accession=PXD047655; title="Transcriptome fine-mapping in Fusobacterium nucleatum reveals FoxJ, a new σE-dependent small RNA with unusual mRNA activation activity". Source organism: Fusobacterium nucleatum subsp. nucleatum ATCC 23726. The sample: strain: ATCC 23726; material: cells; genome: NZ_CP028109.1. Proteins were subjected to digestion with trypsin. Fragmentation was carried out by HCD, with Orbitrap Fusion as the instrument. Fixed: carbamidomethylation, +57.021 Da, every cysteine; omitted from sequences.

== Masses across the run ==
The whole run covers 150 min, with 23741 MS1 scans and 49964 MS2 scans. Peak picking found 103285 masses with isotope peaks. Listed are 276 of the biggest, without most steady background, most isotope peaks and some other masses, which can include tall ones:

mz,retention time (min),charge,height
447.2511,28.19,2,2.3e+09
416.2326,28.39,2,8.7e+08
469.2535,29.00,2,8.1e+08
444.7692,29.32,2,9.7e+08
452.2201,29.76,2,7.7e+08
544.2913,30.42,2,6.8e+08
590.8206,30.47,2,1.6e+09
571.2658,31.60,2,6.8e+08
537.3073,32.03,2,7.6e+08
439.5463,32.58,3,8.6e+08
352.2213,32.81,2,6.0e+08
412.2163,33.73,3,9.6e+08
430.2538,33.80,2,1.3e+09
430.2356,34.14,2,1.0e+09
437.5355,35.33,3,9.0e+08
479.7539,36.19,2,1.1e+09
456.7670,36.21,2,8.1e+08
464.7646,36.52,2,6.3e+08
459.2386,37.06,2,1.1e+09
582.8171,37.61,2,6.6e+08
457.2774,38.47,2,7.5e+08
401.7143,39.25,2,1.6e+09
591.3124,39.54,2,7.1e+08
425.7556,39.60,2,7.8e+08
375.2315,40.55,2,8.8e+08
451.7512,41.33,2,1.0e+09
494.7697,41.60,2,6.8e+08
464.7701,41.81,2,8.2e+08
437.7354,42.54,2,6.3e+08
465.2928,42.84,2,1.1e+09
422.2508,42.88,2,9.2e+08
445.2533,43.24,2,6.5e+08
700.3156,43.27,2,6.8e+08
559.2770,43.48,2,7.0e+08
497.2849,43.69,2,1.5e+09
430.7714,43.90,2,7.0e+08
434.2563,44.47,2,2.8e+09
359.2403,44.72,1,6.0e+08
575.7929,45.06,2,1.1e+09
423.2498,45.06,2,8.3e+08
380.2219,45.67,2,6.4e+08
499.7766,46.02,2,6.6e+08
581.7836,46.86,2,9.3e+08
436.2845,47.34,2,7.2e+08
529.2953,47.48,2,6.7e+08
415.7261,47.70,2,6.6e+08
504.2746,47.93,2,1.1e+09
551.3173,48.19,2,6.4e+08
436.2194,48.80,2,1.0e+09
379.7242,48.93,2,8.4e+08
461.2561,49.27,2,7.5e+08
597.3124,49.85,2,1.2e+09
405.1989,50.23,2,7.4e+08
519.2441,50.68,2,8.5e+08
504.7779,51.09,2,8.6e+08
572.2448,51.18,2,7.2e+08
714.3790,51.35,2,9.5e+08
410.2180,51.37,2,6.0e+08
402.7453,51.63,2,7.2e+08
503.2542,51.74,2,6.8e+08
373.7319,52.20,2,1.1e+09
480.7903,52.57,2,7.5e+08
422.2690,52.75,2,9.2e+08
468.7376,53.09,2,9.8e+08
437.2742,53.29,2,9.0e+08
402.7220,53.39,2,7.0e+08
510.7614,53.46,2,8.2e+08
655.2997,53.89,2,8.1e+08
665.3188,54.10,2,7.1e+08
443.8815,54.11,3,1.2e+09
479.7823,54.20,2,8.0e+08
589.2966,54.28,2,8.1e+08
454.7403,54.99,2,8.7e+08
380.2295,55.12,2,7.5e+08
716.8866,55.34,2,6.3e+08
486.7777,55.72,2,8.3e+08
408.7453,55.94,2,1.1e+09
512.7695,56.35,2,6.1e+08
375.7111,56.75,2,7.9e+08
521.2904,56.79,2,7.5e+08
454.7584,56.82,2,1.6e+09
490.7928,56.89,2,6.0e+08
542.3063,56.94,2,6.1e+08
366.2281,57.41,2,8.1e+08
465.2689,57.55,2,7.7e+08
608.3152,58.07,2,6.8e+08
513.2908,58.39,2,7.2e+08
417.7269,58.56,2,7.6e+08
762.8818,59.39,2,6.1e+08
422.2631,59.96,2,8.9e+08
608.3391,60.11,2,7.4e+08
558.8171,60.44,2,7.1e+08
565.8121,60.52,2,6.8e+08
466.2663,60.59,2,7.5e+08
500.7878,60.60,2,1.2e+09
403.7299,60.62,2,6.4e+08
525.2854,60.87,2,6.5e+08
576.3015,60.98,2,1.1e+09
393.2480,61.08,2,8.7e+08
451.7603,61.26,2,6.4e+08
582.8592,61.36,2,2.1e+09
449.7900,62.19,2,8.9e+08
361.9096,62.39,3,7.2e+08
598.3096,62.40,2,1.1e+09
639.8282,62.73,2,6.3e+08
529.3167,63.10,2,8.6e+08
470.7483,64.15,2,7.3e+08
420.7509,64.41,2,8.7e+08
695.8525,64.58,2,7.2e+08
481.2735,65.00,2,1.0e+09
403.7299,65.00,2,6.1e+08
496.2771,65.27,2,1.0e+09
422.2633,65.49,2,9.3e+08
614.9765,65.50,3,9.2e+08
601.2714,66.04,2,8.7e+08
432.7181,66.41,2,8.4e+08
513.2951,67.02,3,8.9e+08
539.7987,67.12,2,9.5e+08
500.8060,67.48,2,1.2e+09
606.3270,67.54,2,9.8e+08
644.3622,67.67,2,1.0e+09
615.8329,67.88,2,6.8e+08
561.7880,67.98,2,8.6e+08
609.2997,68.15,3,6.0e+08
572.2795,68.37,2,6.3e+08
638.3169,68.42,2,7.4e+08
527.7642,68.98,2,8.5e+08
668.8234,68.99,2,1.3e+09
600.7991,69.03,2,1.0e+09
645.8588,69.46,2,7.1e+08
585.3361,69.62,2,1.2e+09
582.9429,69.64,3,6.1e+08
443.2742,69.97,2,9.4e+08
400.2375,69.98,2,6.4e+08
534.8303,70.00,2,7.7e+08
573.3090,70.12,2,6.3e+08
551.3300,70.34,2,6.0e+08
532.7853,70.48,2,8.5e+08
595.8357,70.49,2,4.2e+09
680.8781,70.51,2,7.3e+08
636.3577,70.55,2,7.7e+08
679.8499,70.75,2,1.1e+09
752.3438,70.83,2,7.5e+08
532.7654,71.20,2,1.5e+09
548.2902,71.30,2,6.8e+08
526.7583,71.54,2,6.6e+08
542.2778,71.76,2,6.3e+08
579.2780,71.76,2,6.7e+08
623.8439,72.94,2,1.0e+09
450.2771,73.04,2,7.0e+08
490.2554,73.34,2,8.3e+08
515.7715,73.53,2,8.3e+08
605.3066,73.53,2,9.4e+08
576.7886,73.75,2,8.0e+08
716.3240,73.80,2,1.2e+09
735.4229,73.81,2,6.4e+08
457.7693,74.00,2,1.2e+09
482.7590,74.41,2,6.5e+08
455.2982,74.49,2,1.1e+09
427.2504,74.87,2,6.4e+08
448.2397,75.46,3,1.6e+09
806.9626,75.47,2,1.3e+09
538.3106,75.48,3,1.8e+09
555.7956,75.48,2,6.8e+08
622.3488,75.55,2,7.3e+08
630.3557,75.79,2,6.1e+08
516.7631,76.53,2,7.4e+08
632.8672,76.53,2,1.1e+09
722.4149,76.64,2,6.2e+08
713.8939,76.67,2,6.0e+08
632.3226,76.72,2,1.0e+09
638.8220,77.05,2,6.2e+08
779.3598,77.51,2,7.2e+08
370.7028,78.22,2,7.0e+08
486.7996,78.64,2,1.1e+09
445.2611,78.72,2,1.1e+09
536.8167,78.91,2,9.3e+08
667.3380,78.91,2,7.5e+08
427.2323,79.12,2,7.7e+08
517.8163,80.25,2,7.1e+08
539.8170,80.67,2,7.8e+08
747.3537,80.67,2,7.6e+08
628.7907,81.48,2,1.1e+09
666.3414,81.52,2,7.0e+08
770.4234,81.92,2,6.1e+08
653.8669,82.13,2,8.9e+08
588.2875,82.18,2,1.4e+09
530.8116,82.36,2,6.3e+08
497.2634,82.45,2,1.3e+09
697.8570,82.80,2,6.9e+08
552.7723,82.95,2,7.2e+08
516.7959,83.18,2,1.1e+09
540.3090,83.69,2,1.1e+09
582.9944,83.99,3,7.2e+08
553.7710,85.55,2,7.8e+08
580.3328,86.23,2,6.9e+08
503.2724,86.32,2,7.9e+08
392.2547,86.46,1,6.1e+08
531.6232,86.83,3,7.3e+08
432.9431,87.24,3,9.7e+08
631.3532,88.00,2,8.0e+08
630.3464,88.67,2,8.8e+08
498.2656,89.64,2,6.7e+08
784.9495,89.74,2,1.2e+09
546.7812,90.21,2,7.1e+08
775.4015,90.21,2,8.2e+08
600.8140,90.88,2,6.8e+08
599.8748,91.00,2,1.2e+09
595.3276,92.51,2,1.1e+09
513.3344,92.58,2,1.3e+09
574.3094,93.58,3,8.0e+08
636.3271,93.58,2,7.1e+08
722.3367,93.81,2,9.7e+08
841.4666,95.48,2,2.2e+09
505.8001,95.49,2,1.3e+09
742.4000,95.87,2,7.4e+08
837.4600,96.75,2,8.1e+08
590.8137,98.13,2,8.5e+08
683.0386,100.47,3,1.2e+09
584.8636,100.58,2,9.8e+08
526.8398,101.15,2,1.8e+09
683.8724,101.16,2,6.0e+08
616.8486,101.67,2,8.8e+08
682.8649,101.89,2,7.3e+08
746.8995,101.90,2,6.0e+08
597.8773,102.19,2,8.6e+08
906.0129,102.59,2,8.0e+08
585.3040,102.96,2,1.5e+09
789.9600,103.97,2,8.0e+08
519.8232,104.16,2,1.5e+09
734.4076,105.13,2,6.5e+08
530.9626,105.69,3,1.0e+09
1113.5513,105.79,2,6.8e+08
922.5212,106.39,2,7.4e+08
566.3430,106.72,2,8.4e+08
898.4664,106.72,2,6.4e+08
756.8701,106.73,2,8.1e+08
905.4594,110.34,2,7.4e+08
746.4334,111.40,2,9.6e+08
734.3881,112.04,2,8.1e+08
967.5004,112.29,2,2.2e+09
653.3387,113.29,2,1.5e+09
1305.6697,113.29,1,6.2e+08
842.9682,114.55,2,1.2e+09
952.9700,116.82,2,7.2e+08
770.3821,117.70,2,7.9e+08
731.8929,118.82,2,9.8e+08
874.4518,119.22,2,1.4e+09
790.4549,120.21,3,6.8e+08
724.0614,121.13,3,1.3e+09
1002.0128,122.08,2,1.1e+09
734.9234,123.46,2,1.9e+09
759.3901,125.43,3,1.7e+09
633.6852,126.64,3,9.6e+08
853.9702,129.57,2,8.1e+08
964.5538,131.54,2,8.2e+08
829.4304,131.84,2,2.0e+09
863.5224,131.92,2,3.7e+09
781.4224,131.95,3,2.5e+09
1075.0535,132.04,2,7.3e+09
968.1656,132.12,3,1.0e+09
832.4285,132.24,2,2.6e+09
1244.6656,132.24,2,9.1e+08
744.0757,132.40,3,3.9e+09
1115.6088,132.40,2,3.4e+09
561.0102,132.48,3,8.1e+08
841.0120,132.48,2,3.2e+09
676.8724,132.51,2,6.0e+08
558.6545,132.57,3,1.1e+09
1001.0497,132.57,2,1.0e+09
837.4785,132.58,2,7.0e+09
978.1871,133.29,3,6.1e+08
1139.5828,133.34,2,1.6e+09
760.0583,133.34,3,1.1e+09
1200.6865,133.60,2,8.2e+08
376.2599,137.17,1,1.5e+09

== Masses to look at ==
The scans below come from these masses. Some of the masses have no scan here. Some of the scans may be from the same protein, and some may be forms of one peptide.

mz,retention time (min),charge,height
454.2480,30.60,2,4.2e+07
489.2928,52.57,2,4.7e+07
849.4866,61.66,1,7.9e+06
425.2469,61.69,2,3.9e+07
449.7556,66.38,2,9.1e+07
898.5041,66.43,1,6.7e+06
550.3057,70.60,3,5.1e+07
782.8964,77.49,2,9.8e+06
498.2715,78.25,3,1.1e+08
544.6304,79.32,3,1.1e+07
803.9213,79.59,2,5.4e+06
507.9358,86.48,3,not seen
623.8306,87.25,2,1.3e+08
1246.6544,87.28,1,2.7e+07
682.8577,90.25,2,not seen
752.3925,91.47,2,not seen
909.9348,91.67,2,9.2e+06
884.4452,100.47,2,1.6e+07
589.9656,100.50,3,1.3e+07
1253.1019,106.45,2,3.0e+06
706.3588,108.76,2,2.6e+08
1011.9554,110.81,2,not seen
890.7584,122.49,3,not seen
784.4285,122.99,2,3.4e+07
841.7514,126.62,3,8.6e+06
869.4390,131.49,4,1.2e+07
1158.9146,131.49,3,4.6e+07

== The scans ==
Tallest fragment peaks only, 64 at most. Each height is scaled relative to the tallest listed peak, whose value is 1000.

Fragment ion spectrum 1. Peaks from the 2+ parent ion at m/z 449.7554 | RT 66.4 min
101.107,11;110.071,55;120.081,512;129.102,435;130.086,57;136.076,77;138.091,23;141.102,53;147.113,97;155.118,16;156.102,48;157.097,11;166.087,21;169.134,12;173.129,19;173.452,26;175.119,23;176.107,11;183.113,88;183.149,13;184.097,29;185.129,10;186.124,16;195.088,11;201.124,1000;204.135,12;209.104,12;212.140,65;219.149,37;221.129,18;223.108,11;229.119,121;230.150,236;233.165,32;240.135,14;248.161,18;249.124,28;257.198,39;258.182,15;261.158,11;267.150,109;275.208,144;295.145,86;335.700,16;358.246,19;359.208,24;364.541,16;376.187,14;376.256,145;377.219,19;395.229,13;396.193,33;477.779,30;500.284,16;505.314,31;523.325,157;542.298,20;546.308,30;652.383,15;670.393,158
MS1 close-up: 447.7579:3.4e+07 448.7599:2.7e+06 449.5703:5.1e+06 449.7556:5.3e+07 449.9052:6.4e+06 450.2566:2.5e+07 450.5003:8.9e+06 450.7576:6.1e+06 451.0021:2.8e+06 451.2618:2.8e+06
Sequences that fit:
1. DLFFTKK 98%
Protein: Cytidylyltransferase (spsF, D5RFG0)
Peak labels: 101.107 -> imm(K); 120.081 -> imm(F); 129.102 -> y1-H2O; 130.086 -> y1-NH3; 147.113 -> y1; 201.124 -> a2; 212.140 -> int(TK-H2O); 221.129 -> int(FT-CO); 229.119 -> b2; 230.150 -> int(TK); 233.165 -> int(LF-CO); 249.124 -> int(FT); 257.198 -> y2-H2O; 258.182 -> y2-NH3; 261.158 -> int(LF); 267.150 -> int(FF-CO); 275.208 -> y2; 295.145 -> int(FF); 335.700 -> y5^2; 358.246 -> y3-H2O; 359.208 -> int(FTK-H2O); 376.187 -> b3; 376.256 -> y3; 377.219 -> int(FTK); 396.193 -> int(FFT); 505.314 -> y4-H2O; 523.325 -> y4; 652.383 -> y5-H2O; 670.393 -> y5

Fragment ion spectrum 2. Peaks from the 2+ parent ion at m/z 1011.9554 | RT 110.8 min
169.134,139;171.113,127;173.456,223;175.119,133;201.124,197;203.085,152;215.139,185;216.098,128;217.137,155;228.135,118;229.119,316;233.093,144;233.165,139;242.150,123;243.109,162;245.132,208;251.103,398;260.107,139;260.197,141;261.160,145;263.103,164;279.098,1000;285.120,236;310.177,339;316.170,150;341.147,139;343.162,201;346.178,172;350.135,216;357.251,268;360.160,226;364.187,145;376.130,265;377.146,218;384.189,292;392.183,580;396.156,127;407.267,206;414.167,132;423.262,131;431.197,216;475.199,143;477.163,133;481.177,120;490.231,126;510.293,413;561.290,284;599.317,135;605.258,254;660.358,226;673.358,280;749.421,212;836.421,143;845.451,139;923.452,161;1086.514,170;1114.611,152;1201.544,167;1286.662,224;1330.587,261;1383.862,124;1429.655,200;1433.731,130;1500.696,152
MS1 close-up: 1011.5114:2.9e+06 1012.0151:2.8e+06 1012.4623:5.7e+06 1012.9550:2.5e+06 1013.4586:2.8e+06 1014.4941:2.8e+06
Sequences that fit:
1. YDLMAVEDYSYYSLYK 99%
Protein: Cytidylyltransferase (spsF, D5RFG0)
Peak labels: 251.103 -> a2; 279.098 -> b2; 310.177 -> y2; 316.170 -> int(LMA); 360.160 -> int(DLM); 364.187 -> a3; 392.183 -> b3; 396.156 -> int(YSY-H2O); 414.167 -> int(YSY); 423.262 -> y3; 431.197 -> int(DLMA); 510.293 -> y4; 673.358 -> y5; 836.421 -> y6; 923.452 -> y7; 1086.514 -> y8; 1201.544 -> y9; 1330.587 -> y10; 1429.655 -> y11; 1500.696 -> y12

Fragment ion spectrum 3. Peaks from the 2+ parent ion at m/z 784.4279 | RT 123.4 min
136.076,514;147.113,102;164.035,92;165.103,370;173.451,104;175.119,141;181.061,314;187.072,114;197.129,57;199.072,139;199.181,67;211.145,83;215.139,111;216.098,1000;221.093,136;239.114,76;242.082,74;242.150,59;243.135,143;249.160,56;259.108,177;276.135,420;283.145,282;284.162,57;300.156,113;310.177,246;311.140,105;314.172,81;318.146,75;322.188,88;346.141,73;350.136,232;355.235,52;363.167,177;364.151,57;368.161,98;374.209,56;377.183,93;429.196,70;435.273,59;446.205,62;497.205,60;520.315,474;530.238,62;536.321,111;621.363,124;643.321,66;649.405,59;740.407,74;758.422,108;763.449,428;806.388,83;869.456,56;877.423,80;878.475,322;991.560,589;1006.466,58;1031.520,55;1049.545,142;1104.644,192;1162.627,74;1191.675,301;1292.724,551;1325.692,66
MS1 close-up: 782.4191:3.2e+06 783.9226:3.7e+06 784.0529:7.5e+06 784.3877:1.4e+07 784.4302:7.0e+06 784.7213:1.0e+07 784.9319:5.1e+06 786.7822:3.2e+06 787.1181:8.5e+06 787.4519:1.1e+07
Sequences that fit:
1. FQTSILDNLTIFR 99%
Protein: Cytidylyltransferase (spsF, D5RFG0)
Peak labels: 175.119 -> y1; 259.108 -> b2-NH3; 276.135 -> b2; 322.188 -> y2; 377.183 -> b3; 435.273 -> y3; 446.205 -> b4-H2O; 536.321 -> y4; 649.405 -> y5; 763.449 -> y6; 878.475 -> y7; 991.560 -> y8; 1104.644 -> y9; 1191.675 -> y10; 1292.724 -> y11
Another precursor seems to contribute: SQFYGEIEAYLYQHTPLYK/3 at m/z 784.05, with 147.113 -> y1; 216.098 -> b2; 310.177 -> y2; 363.167 -> b3; 520.315 -> y4; 621.363 -> y5; 758.422 -> y6; 1049.545 -> y8; 1162.627 -> y9; 1325.692 -> y10

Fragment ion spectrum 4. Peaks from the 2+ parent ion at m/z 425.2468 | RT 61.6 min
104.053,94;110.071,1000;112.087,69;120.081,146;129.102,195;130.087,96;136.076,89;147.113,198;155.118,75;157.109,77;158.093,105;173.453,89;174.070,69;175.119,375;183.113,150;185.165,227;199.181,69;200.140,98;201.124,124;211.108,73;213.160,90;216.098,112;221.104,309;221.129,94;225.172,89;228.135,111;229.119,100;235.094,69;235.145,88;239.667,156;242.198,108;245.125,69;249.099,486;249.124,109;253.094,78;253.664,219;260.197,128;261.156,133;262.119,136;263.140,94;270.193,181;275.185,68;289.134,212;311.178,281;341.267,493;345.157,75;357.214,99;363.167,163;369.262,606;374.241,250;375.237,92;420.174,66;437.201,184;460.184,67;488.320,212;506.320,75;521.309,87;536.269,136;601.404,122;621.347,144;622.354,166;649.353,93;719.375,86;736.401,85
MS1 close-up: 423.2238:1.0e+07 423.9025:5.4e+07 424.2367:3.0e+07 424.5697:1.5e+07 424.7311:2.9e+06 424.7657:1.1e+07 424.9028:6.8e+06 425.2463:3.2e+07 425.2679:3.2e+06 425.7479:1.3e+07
Sequences that fit:
1. INTFNLK 99%
Protein: Cytidylyltransferase (spsF, D5RFG0)
Peak labels: 120.081 -> imm(F); 129.102 -> y1-H2O; 130.087 -> y1-NH3; 147.113 -> y1; 200.140 -> a2; 211.108 -> b2-NH3; 228.135 -> b2; 260.197 -> y2; 261.156 -> y4^2; 357.214 -> y3-NH3; 374.241 -> y3; 521.309 -> y4; 622.354 -> y5; 719.375 -> y6-NH3; 736.401 -> y6
Another precursor seems to contribute: RLVHDLVMMR/3 at m/z 423.90, with 175.119 -> y1; 270.193 -> b2; 369.262 -> b3; 437.201 -> y3; 506.320 -> b4; 536.269 -> y4; 621.347 -> b5; 649.353 -> y5

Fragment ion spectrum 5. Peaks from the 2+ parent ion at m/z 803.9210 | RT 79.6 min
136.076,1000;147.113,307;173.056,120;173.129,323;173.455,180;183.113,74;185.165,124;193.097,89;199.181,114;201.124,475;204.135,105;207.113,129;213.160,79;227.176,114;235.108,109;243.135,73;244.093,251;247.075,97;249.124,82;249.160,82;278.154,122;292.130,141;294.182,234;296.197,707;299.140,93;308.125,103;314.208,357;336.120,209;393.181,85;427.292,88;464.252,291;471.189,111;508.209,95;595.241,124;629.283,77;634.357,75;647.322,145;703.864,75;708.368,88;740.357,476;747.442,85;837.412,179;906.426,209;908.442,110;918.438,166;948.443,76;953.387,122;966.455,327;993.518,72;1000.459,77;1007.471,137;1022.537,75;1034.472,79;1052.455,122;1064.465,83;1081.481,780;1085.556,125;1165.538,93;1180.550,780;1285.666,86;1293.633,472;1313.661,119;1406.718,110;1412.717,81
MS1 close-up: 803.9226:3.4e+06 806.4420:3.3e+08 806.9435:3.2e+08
Sequences that fit:
1. LSILVDEEREEFK 99%
Protein: MutS domain V protein (mutS3, D5RCR3)
Peak labels: 147.113 -> y1; 173.129 -> a2; 183.113 -> b2-H2O; 185.165 -> int(LV-CO); 199.181 -> int(IL-CO); 201.124 -> b2; 213.160 -> int(LV); 227.176 -> int(IL); 294.182 -> y2; 296.197 -> b3-H2O; 314.208 -> b3; 427.292 -> b4; 647.322 -> y10^2; 703.864 -> y11^2; 708.368 -> y5; 837.412 -> y6; 948.443 -> y7-H2O; 966.455 -> y7; 1081.481 -> y8; 1180.550 -> y9; 1285.666 -> a11; 1293.633 -> y10; 1313.661 -> b11; 1406.718 -> y11

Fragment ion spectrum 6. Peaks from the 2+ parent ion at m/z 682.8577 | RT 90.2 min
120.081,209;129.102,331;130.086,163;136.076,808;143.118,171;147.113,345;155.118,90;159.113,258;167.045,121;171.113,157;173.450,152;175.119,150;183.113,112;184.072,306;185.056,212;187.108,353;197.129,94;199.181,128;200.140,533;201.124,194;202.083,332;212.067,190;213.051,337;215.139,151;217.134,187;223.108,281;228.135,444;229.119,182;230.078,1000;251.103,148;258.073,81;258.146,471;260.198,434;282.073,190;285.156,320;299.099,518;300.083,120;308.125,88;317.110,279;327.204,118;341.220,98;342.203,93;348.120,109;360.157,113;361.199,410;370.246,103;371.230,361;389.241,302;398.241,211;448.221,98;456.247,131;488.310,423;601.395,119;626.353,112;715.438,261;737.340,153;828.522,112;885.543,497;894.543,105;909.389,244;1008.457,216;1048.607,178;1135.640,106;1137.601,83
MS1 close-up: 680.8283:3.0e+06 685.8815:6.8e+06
Sequences that fit:
1. NDSYGLNIVELK 99%
Protein: Cytidylyltransferase (spsF, D5RFG0)
Peak labels: 129.102 -> y1-H2O; 130.086 -> y1-NH3; 136.076 -> imm(Y); 143.118 -> int(GL-CO); 147.113 -> y1; 171.113 -> int(GL); 200.140 -> int(LN-CO); 201.124 -> int(VE-CO); 202.083 -> a2; 212.067 -> b2-H2O; 213.051 -> b2-NH3; 223.108 -> int(SY-CO); 228.135 -> int(LN); 229.119 -> int(VE); 230.078 -> b2; 251.103 -> int(SY); 260.198 -> y2; 285.156 -> int(GLN); 299.099 -> b3-H2O; 300.083 -> b3-NH3; 308.125 -> int(SYG); 317.110 -> b3; 327.204 -> int(NIV); 341.220 -> int(LNI); 342.203 -> int(IVE); 371.230 -> y3-H2O; 389.241 -> y3; 398.241 -> int(GLNI); 448.221 -> int(YGLN); 456.247 -> int(NIVE); 488.310 -> y4; 601.395 -> y5; 715.438 -> y6; 828.522 -> y7; 885.543 -> y8; 1048.607 -> y9; 1135.640 -> y10
Another precursor seems to contribute: SVAVVGDFNDWR/2 at m/z 682.84, with 175.119 -> y1; 187.108 -> b2; 258.146 -> b3; 361.199 -> y2; 737.340 -> y5; 909.389 -> y7; 1008.457 -> y8

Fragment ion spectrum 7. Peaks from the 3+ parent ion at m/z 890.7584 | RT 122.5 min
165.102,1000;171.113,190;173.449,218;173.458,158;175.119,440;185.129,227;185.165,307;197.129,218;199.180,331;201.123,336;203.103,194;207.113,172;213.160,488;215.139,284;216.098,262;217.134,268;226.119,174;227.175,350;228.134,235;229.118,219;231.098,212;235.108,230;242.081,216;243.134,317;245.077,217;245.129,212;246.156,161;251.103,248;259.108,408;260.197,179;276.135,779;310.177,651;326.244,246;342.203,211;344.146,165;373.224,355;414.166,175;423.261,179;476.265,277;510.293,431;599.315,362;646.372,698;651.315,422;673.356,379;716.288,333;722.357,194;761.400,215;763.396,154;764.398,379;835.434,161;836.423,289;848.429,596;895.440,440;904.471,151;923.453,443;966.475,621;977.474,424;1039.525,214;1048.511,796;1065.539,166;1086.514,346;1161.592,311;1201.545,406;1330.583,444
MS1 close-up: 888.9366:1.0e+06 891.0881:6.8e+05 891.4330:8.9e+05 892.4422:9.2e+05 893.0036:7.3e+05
Compared with scan 2, the neutral mass is about 647.36 Da heavier. Recurring here: that scan's y3, y4, y5, y6, y7, y8, y9 and y10. Moved by the same mass: scan 2's b3 to 1039.525 (b8 here).
Sequences that fit:
1. FQPFKYDLMAVEDYSYYSLYK 99%
Protein: Cytidylyltransferase (spsF, D5RFG0)
Peak labels: 259.108 -> b2-NH3; 276.135 -> b2; 310.177 -> y2; 344.146 -> int(VED); 373.224 -> int(PFK); 414.166 -> int(YSY); 423.261 -> y3; 510.293 -> y4; 651.315 -> int(PFKYD); 673.356 -> y5; 764.398 -> int(PFKYDL); 836.423 -> y6; 923.453 -> y7; 1039.525 -> b8; 1086.514 -> y8; 1201.545 -> y9; 1330.583 -> y10

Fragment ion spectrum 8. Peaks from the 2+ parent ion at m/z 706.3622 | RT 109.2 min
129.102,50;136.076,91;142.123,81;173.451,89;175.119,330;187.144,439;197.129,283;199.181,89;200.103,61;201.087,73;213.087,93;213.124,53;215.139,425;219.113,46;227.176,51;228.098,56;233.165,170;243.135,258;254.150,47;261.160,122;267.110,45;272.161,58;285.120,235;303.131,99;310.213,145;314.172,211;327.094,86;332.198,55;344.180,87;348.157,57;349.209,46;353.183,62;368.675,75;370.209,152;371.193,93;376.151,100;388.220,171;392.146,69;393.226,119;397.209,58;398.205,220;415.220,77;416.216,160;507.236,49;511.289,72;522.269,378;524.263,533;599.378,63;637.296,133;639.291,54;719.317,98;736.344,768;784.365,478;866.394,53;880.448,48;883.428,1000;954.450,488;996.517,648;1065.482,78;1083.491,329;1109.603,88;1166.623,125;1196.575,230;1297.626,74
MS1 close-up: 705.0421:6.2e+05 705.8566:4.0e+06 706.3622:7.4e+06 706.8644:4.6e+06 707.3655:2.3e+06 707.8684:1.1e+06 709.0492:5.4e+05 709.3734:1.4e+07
Sequences that fit:
1. SGTGLIVFDEFAR 99%
Protein: MutS domain V protein (mutS3, D5RCR3)
Peak labels: 175.119 -> y1; 228.098 -> b3-H2O; 254.150 -> int(TGL-H2O); 272.161 -> int(TGL); 285.120 -> b4-H2O; 303.131 -> b4; 348.157 -> int(EFA); 388.220 -> a5; 392.146 -> int(FDE); 393.226 -> y3; 398.205 -> b5-H2O; 416.216 -> b5; 511.289 -> b6-H2O; 522.269 -> y4; 637.296 -> y5; 784.365 -> y6; 883.428 -> y7; 996.517 -> y8; 1109.603 -> y9; 1166.623 -> y10

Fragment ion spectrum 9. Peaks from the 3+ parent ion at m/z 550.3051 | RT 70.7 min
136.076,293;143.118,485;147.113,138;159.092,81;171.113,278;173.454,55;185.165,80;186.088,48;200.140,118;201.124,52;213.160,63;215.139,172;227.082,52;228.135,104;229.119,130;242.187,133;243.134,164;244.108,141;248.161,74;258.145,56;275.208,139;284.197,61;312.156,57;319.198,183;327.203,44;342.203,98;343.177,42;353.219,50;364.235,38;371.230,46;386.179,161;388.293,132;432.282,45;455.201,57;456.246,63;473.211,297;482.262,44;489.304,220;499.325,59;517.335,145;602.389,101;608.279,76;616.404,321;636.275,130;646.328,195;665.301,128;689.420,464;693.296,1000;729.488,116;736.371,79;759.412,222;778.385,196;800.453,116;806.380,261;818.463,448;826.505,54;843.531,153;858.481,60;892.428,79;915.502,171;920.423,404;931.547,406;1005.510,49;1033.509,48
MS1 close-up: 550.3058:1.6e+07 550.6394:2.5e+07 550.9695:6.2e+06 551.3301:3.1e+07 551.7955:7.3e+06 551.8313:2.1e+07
Sequences that fit:
1. RNDSYGLNIVELKK 99%
Protein: Cytidylyltransferase (spsF, D5RFG0)
Peak labels: 136.076 -> imm(Y); 147.113 -> y1; 275.208 -> y2; 327.203 -> int(NIV); 342.203 -> int(IVE); 353.219 -> int(ELK-H2O); 371.230 -> int(ELK); 386.179 -> b3; 388.293 -> y3; 455.201 -> b4-H2O; 456.246 -> int(NIVE); 473.211 -> b4; 499.325 -> y4-H2O; 517.335 -> y4; 608.279 -> a5; 616.404 -> y5; 636.275 -> b5; 665.301 -> a6; 693.296 -> b6; 729.488 -> y6; 778.385 -> a7; 806.380 -> b7; 826.505 -> y7-NH3; 843.531 -> y7; 892.428 -> a8; 920.423 -> b8; 1005.510 -> a9; 1033.509 -> b9

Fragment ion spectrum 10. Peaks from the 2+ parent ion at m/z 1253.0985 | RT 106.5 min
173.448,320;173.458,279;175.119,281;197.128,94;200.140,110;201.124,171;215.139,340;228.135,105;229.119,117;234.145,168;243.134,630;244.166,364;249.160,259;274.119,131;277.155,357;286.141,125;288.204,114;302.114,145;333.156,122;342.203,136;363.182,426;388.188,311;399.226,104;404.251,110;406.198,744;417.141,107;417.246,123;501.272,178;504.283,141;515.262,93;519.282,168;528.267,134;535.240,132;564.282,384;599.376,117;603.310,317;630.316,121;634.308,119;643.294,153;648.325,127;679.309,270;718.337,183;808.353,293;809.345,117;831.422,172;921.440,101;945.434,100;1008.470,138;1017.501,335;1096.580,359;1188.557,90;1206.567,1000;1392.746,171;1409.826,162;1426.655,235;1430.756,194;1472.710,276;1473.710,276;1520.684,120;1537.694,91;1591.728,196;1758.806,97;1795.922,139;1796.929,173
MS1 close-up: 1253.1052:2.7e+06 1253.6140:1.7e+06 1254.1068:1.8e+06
Sequences that fit:
1. EIYLEVGFQGYPTSIEDCGISK 99%
Protein: Cytidylyltransferase (spsF, D5RFG0)
Peak labels: 201.124 -> int(SI); 215.139 -> a2; 229.119 -> int(EV); 234.145 -> y2; 243.134 -> b2; 249.160 -> int(IY-CO); 277.155 -> int(IY); 286.141 -> int(EVG); 333.156 -> int(GFQ); 342.203 -> int(LEV); 388.188 -> b3-H2O; 399.226 -> int(LEVG); 404.251 -> y4; 406.198 -> b3; 501.272 -> b4-H2O; 519.282 -> b4; 528.267 -> int(PTSIE); 564.282 -> y5; 630.316 -> b5-H2O; 643.294 -> int(PTSIED); 648.325 -> b5; 679.309 -> y6; 808.353 -> y7; 921.440 -> y8; 1008.470 -> y9; 1206.567 -> y11; 1426.655 -> y13; 1537.694 -> y14-NH3; 1758.806 -> y16

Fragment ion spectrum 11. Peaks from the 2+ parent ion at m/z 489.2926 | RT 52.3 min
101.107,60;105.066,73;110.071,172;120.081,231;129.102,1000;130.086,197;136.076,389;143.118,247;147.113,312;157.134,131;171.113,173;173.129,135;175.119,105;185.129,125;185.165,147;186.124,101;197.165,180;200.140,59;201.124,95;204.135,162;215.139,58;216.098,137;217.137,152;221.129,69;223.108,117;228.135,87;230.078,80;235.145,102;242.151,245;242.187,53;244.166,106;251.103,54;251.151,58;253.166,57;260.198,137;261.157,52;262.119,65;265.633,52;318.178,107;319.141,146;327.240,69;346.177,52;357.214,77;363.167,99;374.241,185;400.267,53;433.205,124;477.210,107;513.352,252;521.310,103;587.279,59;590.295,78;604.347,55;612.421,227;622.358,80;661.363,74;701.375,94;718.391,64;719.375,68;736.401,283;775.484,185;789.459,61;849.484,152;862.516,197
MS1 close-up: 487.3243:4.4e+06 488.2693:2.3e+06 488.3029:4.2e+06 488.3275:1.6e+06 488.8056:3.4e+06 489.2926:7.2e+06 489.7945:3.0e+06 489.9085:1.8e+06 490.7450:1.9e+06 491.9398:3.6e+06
Relative to scan 4, this peptide measures about 128.09 Da heavier. The peaks in common include scan 4's y1, y2, y3, y4, y4^2, y5 and y6.
Sequences that fit:
1. KINTFNLK 99%
Protein: Cytidylyltransferase (spsF, D5RFG0)
Peak labels: 101.107 -> a1; 120.081 -> imm(F); 129.102 -> y1-H2O; 130.086 -> y1-NH3; 147.113 -> y1; 242.187 -> b2; 260.198 -> y2; 261.157 -> y4^2; 357.214 -> y3-NH3; 363.167 -> int(NTF); 374.241 -> y3; 477.210 -> int(NTFN); 521.310 -> y4; 604.347 -> b5; 622.358 -> y5; 718.391 -> b6; 719.375 -> y6-NH3; 736.401 -> y6; 849.484 -> y7
Another precursor seems to contribute: LSYVIRPK/2 at m/z 488.30, with 201.124 -> b2; 244.166 -> y2; 400.267 -> y3; 513.352 -> y4; 612.421 -> y5; 775.484 -> y6; 862.516 -> y7

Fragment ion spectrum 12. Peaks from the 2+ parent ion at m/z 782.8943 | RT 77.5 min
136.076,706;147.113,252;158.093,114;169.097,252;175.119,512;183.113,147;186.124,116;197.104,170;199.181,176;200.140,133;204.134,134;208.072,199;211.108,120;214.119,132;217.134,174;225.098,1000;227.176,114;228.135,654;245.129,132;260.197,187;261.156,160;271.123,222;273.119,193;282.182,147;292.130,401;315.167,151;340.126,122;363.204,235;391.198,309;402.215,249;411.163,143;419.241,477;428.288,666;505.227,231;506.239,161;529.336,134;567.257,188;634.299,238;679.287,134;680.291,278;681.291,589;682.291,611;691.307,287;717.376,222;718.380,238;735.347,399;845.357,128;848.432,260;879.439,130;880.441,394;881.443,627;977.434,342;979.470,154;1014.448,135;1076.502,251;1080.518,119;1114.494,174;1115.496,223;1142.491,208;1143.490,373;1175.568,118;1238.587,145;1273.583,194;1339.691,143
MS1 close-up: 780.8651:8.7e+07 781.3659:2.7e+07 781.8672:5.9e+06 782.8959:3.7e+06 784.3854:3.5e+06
Sequences that fit:
1. LNVGTTMITGANMGGK 99%
Protein: MutS domain V protein (mutS3, D5RCR3)
Peak labels: 147.113 -> y1; 186.124 -> y2-H2O; 200.140 -> a2; 204.134 -> y2; 211.108 -> b2-NH3; 228.135 -> b2; 261.156 -> y3; 506.239 -> y5; 634.299 -> y7; 735.347 -> y8; 848.432 -> y9; 979.470 -> y10; 1080.518 -> y11; 1238.587 -> y13

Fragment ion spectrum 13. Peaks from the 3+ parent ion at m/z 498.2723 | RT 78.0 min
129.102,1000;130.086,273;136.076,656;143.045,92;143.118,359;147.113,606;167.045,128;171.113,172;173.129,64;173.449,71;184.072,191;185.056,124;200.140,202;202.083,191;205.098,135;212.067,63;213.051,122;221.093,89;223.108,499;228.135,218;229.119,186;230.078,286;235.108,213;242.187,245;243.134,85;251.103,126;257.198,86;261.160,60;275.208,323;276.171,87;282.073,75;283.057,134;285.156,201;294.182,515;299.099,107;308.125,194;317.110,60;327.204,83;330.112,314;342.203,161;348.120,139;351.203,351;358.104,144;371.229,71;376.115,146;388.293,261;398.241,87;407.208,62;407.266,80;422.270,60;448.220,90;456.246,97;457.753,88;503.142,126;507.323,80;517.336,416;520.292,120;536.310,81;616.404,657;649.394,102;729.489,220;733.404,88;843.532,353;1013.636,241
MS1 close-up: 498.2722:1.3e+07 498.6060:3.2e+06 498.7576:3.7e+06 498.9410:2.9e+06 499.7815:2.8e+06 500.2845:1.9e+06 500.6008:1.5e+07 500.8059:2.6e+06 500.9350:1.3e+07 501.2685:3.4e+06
Compared with scan 6, the neutral mass is about 128.09 Da heavier. Recurring here: scan 6's b2, b3 and y1. Shifted by that mass: scan 6's y2 to 388.293 (y3 here), y3 to 517.336 (y4 here), y4 to 616.404 (y5 here), y5 to 729.489 (y6 here), y6 to 843.532 (y7 here).
Sequences that fit:
1. NDSYGLNIVELKK 99%
Protein: Cytidylyltransferase (spsF, D5RFG0)
Peak labels: 129.102 -> y1-H2O; 130.086 -> y1-NH3; 136.076 -> imm(Y); 147.113 -> y1; 202.083 -> a2; 212.067 -> b2-H2O; 213.051 -> b2-NH3; 230.078 -> b2; 257.198 -> y2-H2O; 275.208 -> y2; 285.156 -> int(GLN); 299.099 -> b3-H2O; 308.125 -> int(SYG); 317.110 -> b3; 327.204 -> int(NIV); 342.203 -> int(IVE); 371.229 -> int(ELK); 388.293 -> y3; 398.241 -> int(GLNI); 422.270 -> y7^2; 448.220 -> int(YGLN); 456.246 -> int(NIVE); 507.323 -> y9^2; 517.336 -> y4; 616.404 -> y5; 729.489 -> y6; 843.532 -> y7; 1013.636 -> y9

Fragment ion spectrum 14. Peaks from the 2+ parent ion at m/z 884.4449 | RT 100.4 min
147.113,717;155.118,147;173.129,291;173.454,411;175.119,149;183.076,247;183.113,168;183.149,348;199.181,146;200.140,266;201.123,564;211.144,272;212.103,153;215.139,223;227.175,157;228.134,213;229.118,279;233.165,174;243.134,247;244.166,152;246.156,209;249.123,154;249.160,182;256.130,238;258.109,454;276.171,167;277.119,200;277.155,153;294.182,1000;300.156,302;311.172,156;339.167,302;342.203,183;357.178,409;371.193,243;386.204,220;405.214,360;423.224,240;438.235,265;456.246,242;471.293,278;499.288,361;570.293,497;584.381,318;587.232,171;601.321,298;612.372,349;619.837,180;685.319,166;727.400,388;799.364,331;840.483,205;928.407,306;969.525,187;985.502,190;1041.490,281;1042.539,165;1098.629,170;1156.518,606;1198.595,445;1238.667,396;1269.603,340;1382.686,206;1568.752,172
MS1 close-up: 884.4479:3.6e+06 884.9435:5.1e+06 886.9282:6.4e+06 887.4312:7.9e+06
Sequences that fit:
1. KAGELIDIENDFEFK 99%
Protein: Cytidylyltransferase (spsF, D5RFG0)
Peak labels: 147.113 -> y1; 183.113 -> b2-NH3; 199.181 -> int(LI-CO); 200.140 -> b2; 201.123 -> int(ID-CO); 215.139 -> int(EL-CO); 227.175 -> int(LI); 229.118 -> int(ID); 243.134 -> int(EL); 249.123 -> int(FE-CO); 258.109 -> int(AGE); 276.171 -> y2-H2O; 277.119 -> int(FE); 277.155 -> y2-NH3; 294.182 -> y2; 300.156 -> int(GEL); 339.167 -> int(IEN-H2O); 342.203 -> int(LID); 357.178 -> int(IEN); 371.193 -> int(AGEL); 386.204 -> b4; 405.214 -> y3-H2O; 423.224 -> y3; 471.293 -> a5; 499.288 -> b5; 570.293 -> y4; 584.381 -> a6; 612.372 -> b6; 685.319 -> y5; 727.400 -> b7; 799.364 -> y6; 840.483 -> b8; 928.407 -> y7; 969.525 -> b9; 1041.490 -> y8; 1156.518 -> y9; 1198.595 -> b11; 1269.603 -> y10; 1382.686 -> y11; 1568.752 -> y13

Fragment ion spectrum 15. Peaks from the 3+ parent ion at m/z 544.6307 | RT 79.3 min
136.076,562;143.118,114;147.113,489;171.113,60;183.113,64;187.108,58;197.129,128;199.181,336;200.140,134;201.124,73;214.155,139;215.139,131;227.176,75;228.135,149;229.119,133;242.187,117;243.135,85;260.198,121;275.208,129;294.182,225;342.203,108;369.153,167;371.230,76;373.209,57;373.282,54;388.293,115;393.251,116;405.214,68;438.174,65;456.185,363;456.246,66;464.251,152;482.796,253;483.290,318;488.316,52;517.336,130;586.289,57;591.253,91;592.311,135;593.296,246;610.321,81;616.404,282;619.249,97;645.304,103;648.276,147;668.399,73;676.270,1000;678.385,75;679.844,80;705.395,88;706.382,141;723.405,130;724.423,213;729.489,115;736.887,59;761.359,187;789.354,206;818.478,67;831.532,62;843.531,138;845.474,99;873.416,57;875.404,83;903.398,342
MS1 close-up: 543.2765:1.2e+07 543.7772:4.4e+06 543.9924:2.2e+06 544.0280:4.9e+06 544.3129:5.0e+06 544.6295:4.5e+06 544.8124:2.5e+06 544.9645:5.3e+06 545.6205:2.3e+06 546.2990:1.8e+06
Compared with scan 9, the neutral mass is about 17.02 Da lighter. Shared peaks include scan 9's y1, y2, y3, y4, y5, y6 and y7. Moved by the same mass: that scan's b3 to 369.153, b4 to 456.185, b5 to 619.249, b6 to 676.270, b7 to 789.354.
Sequences that fit:
1. RN(-17.03)DSYGLNIVELKK 70%
Protein: Cytidylyltransferase (spsF, D5RFG0), if the peptide is right
Peak labels: 136.076 -> imm(Y); 143.118 -> int(GL-CO); 147.113 -> y1; 171.113 -> int(GL); 200.140 -> int(LN-CO); 201.124 -> int(VE-CO); 215.139 -> int(EL-CO); 228.135 -> int(LN); 229.119 -> int(VE); 242.187 -> int(LK); 243.135 -> int(EL); 275.208 -> y2; 342.203 -> int(IVE); 369.153 -> b3; 371.230 -> int(ELK); 388.293 -> y3; 438.174 -> b4-H2O; 456.185 -> b4; 456.246 -> int(NIVE); 517.336 -> y4; 591.253 -> a5; 616.404 -> y5; 619.249 -> b5; 648.276 -> a6; 676.270 -> b6; 729.489 -> y6; 761.359 -> a7; 789.354 -> b7; 843.531 -> y7; 875.404 -> a8; 903.398 -> b8

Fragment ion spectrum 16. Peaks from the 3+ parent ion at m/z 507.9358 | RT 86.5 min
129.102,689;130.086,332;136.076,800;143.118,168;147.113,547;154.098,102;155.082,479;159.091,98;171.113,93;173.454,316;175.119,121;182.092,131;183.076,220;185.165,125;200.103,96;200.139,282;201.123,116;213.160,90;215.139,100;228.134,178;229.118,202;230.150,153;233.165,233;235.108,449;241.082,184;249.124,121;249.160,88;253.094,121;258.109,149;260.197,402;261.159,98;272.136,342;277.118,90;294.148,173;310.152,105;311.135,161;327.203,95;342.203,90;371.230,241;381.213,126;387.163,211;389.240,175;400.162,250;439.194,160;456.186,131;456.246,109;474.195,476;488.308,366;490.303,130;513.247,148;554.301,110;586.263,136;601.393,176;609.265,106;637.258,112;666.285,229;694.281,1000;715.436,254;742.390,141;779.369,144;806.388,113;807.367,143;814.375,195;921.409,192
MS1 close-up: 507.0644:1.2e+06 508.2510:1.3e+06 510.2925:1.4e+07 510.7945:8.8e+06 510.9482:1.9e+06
Compared with scan 6, this peptide measures about 157.08 Da heavier. The peaks in common include scan 6's y1, y2, y3, y4, y5 and y6. Shifted by that mass: scan 6's b2 to 387.163 (b3 here), b3 to 474.195 (b4 here).
Sequences that fit:
1. RN(+0.98)DSYGLNIVELK 90%
Protein: Cytidylyltransferase (spsF, D5RFG0)
Peak labels: 129.102 -> y1-H2O; 130.086 -> y1-NH3; 136.076 -> imm(Y); 143.118 -> int(GL-CO); 147.113 -> y1; 171.113 -> int(GL); 185.165 -> int(IV-CO); 200.139 -> int(LN-CO); 201.123 -> int(VE-CO); 213.160 -> int(IV); 228.134 -> int(LN); 229.118 -> int(VE); 260.197 -> y2; 272.136 -> b2; 327.203 -> int(NIV); 342.203 -> int(IVE); 371.230 -> y3-H2O; 387.163 -> b3; 389.240 -> y3; 456.186 -> b4-H2O; 456.246 -> int(NIVE); 474.195 -> b4; 488.308 -> y4; 601.393 -> y5; 609.265 -> a5; 637.258 -> b5; 666.285 -> a6; 694.281 -> b6; 715.436 -> y6; 779.369 -> a7; 807.367 -> b7; 921.409 -> b8

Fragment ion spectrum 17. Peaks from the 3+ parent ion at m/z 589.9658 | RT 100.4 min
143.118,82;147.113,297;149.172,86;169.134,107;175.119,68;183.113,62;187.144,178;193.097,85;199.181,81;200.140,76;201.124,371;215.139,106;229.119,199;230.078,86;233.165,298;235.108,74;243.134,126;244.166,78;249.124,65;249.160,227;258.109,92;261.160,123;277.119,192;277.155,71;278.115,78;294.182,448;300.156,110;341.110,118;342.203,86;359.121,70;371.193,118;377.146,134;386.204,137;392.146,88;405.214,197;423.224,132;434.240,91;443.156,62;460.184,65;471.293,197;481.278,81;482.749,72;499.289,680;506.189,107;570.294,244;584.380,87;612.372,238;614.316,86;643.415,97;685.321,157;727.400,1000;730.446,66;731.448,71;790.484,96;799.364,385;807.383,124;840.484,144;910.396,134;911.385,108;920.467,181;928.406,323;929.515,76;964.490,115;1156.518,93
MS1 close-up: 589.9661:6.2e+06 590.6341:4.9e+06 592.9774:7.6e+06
Same neutral mass as scan 14, in a different charge state and at about the same time. The peaks in common include scan 14's y1, y2, y3, y4, y5, y6, y7 and y9.
Sequences that fit:
1. KAGELIDIENDFEFK 99%
Protein: Cytidylyltransferase (spsF, D5RFG0)
Peak labels: 147.113 -> y1; 183.113 -> b2-NH3; 200.140 -> b2; 201.124 -> int(ID-CO); 215.139 -> int(EL-CO); 229.119 -> int(ID); 230.078 -> int(ND); 243.134 -> int(EL); 249.124 -> int(FE-CO); 258.109 -> int(AGE); 277.119 -> int(FE); 277.155 -> y2-NH3; 294.182 -> y2; 300.156 -> int(GEL); 341.110 -> int(END-H2O); 342.203 -> int(LID); 359.121 -> int(END); 371.193 -> int(AGEL); 377.146 -> int(NDF); 386.204 -> b4; 392.146 -> int(DFE); 405.214 -> y3-H2O; 423.224 -> y3; 471.293 -> a5; 481.278 -> b5-H2O; 499.289 -> b5; 506.189 -> int(ENDF); 570.294 -> y4; 584.380 -> a6; 612.372 -> b6; 685.321 -> y5; 727.400 -> b7; 799.364 -> y6; 840.484 -> b8; 910.396 -> y7-H2O; 911.385 -> y7-NH3; 928.406 -> y7; 1156.518 -> y9

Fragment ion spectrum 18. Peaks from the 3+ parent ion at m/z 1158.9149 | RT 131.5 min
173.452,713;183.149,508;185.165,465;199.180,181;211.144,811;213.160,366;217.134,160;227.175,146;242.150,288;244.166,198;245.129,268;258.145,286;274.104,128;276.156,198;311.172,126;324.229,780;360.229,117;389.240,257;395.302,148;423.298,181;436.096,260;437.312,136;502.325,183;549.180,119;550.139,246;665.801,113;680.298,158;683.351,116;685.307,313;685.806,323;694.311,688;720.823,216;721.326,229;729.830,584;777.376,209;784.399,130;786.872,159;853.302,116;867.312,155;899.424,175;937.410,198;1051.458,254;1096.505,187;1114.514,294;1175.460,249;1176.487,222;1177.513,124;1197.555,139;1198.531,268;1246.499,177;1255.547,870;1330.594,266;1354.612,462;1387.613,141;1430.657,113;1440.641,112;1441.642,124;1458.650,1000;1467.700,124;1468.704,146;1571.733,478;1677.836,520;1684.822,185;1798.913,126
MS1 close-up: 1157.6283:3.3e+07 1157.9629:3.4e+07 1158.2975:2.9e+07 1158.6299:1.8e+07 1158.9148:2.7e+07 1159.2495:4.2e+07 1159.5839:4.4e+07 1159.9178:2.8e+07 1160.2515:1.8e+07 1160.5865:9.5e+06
Sequences that fit:
1. IVFADHTDSQTDGAIILPLLVGFNCCDIIEK 99%
Protein: Cytidylyltransferase (spsF, D5RFG0)
Peak labels: 183.149 -> int(LP-CO); 185.165 -> a2; 199.180 -> int(II-CO); 211.144 -> int(LP); 213.160 -> b2; 227.175 -> int(II); 242.150 -> int(GAI); 258.145 -> y2-H2O; 274.104 -> int(TDG); 276.156 -> y2; 324.229 -> int(ILP); 360.229 -> b3; 389.240 -> y3; 423.298 -> int(PLLV); 436.096 -> int(CCD); 437.312 -> int(IILP); 502.325 -> y4; 549.180 -> int(CCDI); 550.139 -> int(NCCD); 665.801 -> b12^2; 683.351 -> b6; 685.307 -> b13-H2O^2; 685.806 -> b13-H2O^2 13C; 694.311 -> b13^2; 720.823 -> b14-H2O^2; 721.326 -> b14-H2O^2 13C; 729.830 -> b14^2; 777.376 -> y6; 784.399 -> b7; 899.424 -> b8; 937.410 -> y7; 1051.458 -> y8; 1096.505 -> b10-H2O; 1114.514 -> b10; 1197.555 -> b11-H2O; 1198.531 -> y9; 1255.547 -> y10; 1330.594 -> b12; 1354.612 -> y11; 1387.613 -> b13; 1430.657 -> a14; 1440.641 -> b14-H2O; 1441.642 -> b14-H2O 13C; 1458.650 -> b14; 1467.700 -> y12; 1468.704 -> y12 13C; 1571.733 -> b15; 1677.836 -> y14; 1684.822 -> b16

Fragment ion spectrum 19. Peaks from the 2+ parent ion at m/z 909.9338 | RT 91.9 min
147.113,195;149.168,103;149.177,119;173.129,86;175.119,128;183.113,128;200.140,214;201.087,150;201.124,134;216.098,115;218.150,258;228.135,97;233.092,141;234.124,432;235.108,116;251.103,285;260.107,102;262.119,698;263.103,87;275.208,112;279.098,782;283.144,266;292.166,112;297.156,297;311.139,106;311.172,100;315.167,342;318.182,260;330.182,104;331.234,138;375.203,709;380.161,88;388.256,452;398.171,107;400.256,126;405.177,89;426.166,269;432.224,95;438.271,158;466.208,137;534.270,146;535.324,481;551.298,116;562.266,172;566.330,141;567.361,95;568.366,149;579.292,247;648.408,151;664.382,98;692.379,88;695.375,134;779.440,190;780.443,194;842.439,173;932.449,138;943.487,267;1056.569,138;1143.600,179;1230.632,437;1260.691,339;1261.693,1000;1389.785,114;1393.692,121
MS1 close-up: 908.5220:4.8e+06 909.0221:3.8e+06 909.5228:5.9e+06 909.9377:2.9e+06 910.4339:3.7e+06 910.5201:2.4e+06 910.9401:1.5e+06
Sequences that fit:
1. YDFYSSLTFEQYKK 99%
Protein: Cytidylyltransferase (spsF, D5RFG0)
Peak labels: 147.113 -> y1; 251.103 -> a2; 275.208 -> y2; 279.098 -> b2; 398.171 -> a3; 405.177 -> int(FEQ); 426.166 -> b3; 438.271 -> y3; 566.330 -> y4; 695.375 -> y5; 842.439 -> y6; 943.487 -> y7; 1056.569 -> y8; 1143.600 -> y9; 1230.632 -> y10; 1393.692 -> y11

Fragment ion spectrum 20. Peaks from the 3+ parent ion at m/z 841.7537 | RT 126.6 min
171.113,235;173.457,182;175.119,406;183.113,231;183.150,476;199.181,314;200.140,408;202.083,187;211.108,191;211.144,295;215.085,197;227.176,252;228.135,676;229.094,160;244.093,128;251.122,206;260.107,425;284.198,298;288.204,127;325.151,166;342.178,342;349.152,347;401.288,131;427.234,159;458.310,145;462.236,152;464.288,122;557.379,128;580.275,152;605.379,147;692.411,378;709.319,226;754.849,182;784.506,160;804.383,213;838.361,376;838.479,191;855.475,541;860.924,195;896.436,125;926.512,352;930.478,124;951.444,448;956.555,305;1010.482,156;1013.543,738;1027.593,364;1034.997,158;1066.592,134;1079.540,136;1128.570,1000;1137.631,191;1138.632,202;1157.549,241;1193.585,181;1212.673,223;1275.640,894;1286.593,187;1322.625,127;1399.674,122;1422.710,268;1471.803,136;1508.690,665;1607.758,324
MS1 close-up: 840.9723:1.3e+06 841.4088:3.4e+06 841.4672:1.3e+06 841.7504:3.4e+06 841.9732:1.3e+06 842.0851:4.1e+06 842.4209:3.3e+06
Sequences that fit:
1. LNNLSNFLVGEENKLEEEFER 99%
Protein: MutS domain V protein (mutS3, D5RCR3)
Peak labels: 175.119 -> y1; 200.140 -> a2; 211.108 -> b2-NH3; 228.135 -> b2; 325.151 -> b3-NH3; 342.178 -> b3; 349.152 -> int(SNF); 462.236 -> int(LSNF); 580.275 -> y4; 709.319 -> y5; 754.849 -> y12^2; 804.383 -> y13^2; 838.361 -> y6; 860.924 -> y14^2; 951.444 -> y7; 1034.997 -> y17^2; 1079.540 -> y8; 1193.585 -> y9; 1322.625 -> y10; 1508.690 -> y12; 1607.758 -> y13
Another precursor seems to contribute: LLDQGQAGDNIGVLLR/2 at m/z 841.47, with 227.176 -> b2; 288.204 -> y2; 401.288 -> y3; 557.379 -> y5; 784.506 -> y7; 956.555 -> y9; 1027.593 -> y10; 1212.673 -> y12

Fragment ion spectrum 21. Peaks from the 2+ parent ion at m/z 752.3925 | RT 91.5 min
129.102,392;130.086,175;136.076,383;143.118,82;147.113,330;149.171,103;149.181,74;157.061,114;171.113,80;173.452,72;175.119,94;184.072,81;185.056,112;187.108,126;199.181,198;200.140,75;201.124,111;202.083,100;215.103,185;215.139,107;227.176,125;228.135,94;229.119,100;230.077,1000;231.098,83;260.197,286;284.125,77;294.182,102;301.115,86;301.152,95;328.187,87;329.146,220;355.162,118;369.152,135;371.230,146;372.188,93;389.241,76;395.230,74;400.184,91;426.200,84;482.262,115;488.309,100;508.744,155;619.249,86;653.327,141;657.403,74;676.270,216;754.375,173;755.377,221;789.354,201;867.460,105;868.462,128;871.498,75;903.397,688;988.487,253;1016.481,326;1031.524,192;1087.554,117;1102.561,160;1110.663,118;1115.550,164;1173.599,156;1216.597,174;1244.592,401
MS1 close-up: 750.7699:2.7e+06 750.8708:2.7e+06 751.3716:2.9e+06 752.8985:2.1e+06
Compared with scan 16, this peptide measures about 18.02 Da lighter. Shared peaks include scan 16's y1, y2, y3 and y4. Moved by the same mass: that scan's b3 to 369.152, b5 to 619.249, b6 to 676.270, b7 to 789.354, b8 to 903.397.
Sequences that fit:
1. RN(-17.03)DSYGLNIVELK 70%
Protein: Cytidylyltransferase (spsF, D5RFG0), if the peptide is right
Peak labels: 129.102 -> y1-H2O; 130.086 -> y1-NH3; 136.076 -> imm(Y); 147.113 -> y1; 260.197 -> y2; 369.152 -> b3; 371.230 -> y3-H2O; 389.241 -> y3; 488.309 -> y4; 508.744 -> b9^2; 619.249 -> b5; 676.270 -> b6; 789.354 -> b7; 903.397 -> b8; 988.487 -> a9; 1016.481 -> b9; 1087.554 -> a10; 1115.550 -> b10; 1216.597 -> a11; 1244.592 -> b11

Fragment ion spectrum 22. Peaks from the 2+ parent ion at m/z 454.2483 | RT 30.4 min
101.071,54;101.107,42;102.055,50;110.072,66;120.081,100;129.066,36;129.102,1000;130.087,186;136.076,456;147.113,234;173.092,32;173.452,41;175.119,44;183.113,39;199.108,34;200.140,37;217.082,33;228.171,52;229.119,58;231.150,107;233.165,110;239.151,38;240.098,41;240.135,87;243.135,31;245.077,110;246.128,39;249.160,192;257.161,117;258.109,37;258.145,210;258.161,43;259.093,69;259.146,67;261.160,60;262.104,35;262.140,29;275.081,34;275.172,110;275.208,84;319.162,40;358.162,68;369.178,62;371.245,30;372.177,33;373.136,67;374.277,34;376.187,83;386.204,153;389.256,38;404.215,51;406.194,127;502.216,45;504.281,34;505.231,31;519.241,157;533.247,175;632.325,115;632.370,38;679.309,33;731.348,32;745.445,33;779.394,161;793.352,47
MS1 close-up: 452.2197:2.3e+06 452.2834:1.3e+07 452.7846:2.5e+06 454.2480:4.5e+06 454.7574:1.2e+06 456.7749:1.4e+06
Sequences that fit:
1. KFIDEQK 99%
Protein: Cytidylyltransferase (spsF, D5RFG0)
Peak labels: 101.071 -> imm(Q); 101.107 -> a1; 102.055 -> imm(E); 120.081 -> imm(F); 129.102 -> y1-H2O; 130.087 -> y1-NH3; 147.113 -> y1; 257.161 -> y2-H2O; 258.145 -> y2-NH3; 258.161 -> b2-H2O; 259.146 -> b2-NH3; 275.172 -> y2; 358.162 -> int(IDE); 371.245 -> b3-H2O; 373.136 -> int(DEQ); 376.187 -> int(FID); 386.204 -> y3-H2O; 389.256 -> b3; 404.215 -> y3; 502.216 -> y4-NH3; 504.281 -> b4; 505.231 -> int(FIDE); 519.241 -> y4; 632.325 -> y5; 779.394 -> y6

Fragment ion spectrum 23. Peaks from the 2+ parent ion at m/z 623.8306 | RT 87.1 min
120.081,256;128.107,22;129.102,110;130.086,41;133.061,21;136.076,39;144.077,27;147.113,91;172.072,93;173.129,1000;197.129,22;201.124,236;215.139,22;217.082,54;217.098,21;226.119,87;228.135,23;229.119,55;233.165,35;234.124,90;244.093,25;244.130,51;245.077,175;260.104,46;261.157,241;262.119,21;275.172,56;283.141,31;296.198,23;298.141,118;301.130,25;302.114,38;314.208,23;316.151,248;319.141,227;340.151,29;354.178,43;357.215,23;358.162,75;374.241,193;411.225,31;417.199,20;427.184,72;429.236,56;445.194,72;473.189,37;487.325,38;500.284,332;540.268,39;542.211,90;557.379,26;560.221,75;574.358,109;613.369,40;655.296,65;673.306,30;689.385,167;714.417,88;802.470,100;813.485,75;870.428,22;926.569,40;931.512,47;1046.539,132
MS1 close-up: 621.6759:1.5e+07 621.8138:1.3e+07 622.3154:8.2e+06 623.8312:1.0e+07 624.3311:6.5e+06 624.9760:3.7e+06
Sequences that fit:
1. SLDEIDSIINK 99%
Protein: Cytidylyltransferase (spsF, D5RFG0)
Peak labels: 129.102 -> y1-H2O; 130.086 -> y1-NH3; 147.113 -> y1; 173.129 -> a2; 201.124 -> b2; 217.082 -> int(DE-CO); 228.135 -> int(IN); 229.119 -> int(LD); 244.130 -> y2-NH3; 245.077 -> int(DE); 261.157 -> y2; 296.198 -> int(SII-H2O); 298.141 -> b3-H2O; 314.208 -> int(SII); 316.151 -> b3; 340.151 -> int(LDE-H2O); 357.215 -> y3-NH3; 358.162 -> int(LDE); 374.241 -> y3; 417.199 -> a4; 427.184 -> b4-H2O; 429.236 -> int(IDSI); 445.194 -> b4; 473.189 -> int(DEID); 487.325 -> y4; 540.268 -> b5-H2O; 574.358 -> y5; 655.296 -> b6-H2O; 673.306 -> b6; 689.385 -> y6; 802.470 -> y7; 931.512 -> y8; 1046.539 -> y9

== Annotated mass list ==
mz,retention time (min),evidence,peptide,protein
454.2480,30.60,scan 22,KFIDEQK,spsF
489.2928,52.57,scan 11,KINTFNLK,spsF
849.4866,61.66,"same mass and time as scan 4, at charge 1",INTFNLK,spsF
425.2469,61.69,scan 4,INTFNLK,spsF
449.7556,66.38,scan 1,DLFFTKK,spsF
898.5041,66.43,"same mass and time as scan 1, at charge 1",DLFFTKK,spsF
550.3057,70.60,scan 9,RNDSYGLNIVELKK,spsF
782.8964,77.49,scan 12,LNVGTTMITGANMGGK,mutS3
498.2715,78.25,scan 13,NDSYGLNIVELKK,spsF
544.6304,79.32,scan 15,RN(-17.03)DSYGLNIVELKK (uncertain),"spsF, if the peptide is right"
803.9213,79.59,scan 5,LSILVDEEREEFK,mutS3
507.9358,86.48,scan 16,RN(+0.98)DSYGLNIVELK,spsF
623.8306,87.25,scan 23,SLDEIDSIINK,spsF
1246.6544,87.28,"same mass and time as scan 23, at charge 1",SLDEIDSIINK,spsF
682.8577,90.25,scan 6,NDSYGLNIVELK,spsF
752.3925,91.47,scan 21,RN(-17.03)DSYGLNIVELK (uncertain),"spsF, if the peptide is right"
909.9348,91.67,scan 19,YDFYSSLTFEQYKK,spsF
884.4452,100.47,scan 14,KAGELIDIENDFEFK,spsF
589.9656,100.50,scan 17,KAGELIDIENDFEFK,spsF
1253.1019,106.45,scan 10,EIYLEVGFQGYPTSIEDCGISK,spsF
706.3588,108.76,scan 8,SGTGLIVFDEFAR,mutS3
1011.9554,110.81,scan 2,YDLMAVEDYSYYSLYK,spsF
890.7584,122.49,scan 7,FQPFKYDLMAVEDYSYYSLYK,spsF
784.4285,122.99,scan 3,FQTSILDNLTIFR,spsF
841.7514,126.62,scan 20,LNNLSNFLVGEENKLEEEFER,mutS3
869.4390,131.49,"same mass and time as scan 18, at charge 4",IVFADHTDSQTDGAIILPLLVGFNCCDIIEK,spsF
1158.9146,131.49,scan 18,IVFADHTDSQTDGAIILPLLVGFNCCDIIEK,spsF

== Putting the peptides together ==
- Scans 1, 2, 3, 4, 6, 7, 9, 10, 11, 13, 14, 16, 17, 18, 19, 22 and 23: 16 peptides of Cytidylyltransferase (spsF, D5RFG0). These scans cover residues 40-67, 107-119, 123-130, 139-149, 157-178, 191-221, 232-251 and 284-312 of its 595 residues. Scans 15 and 21 may belong here too.
- Scans 5, 8, 12 and 20: 4 peptides of MutS domain V protein (mutS3, D5RCR3). These scans cover residues 32-52, 188-200, 280-295 and 361-373 of its 487 residues.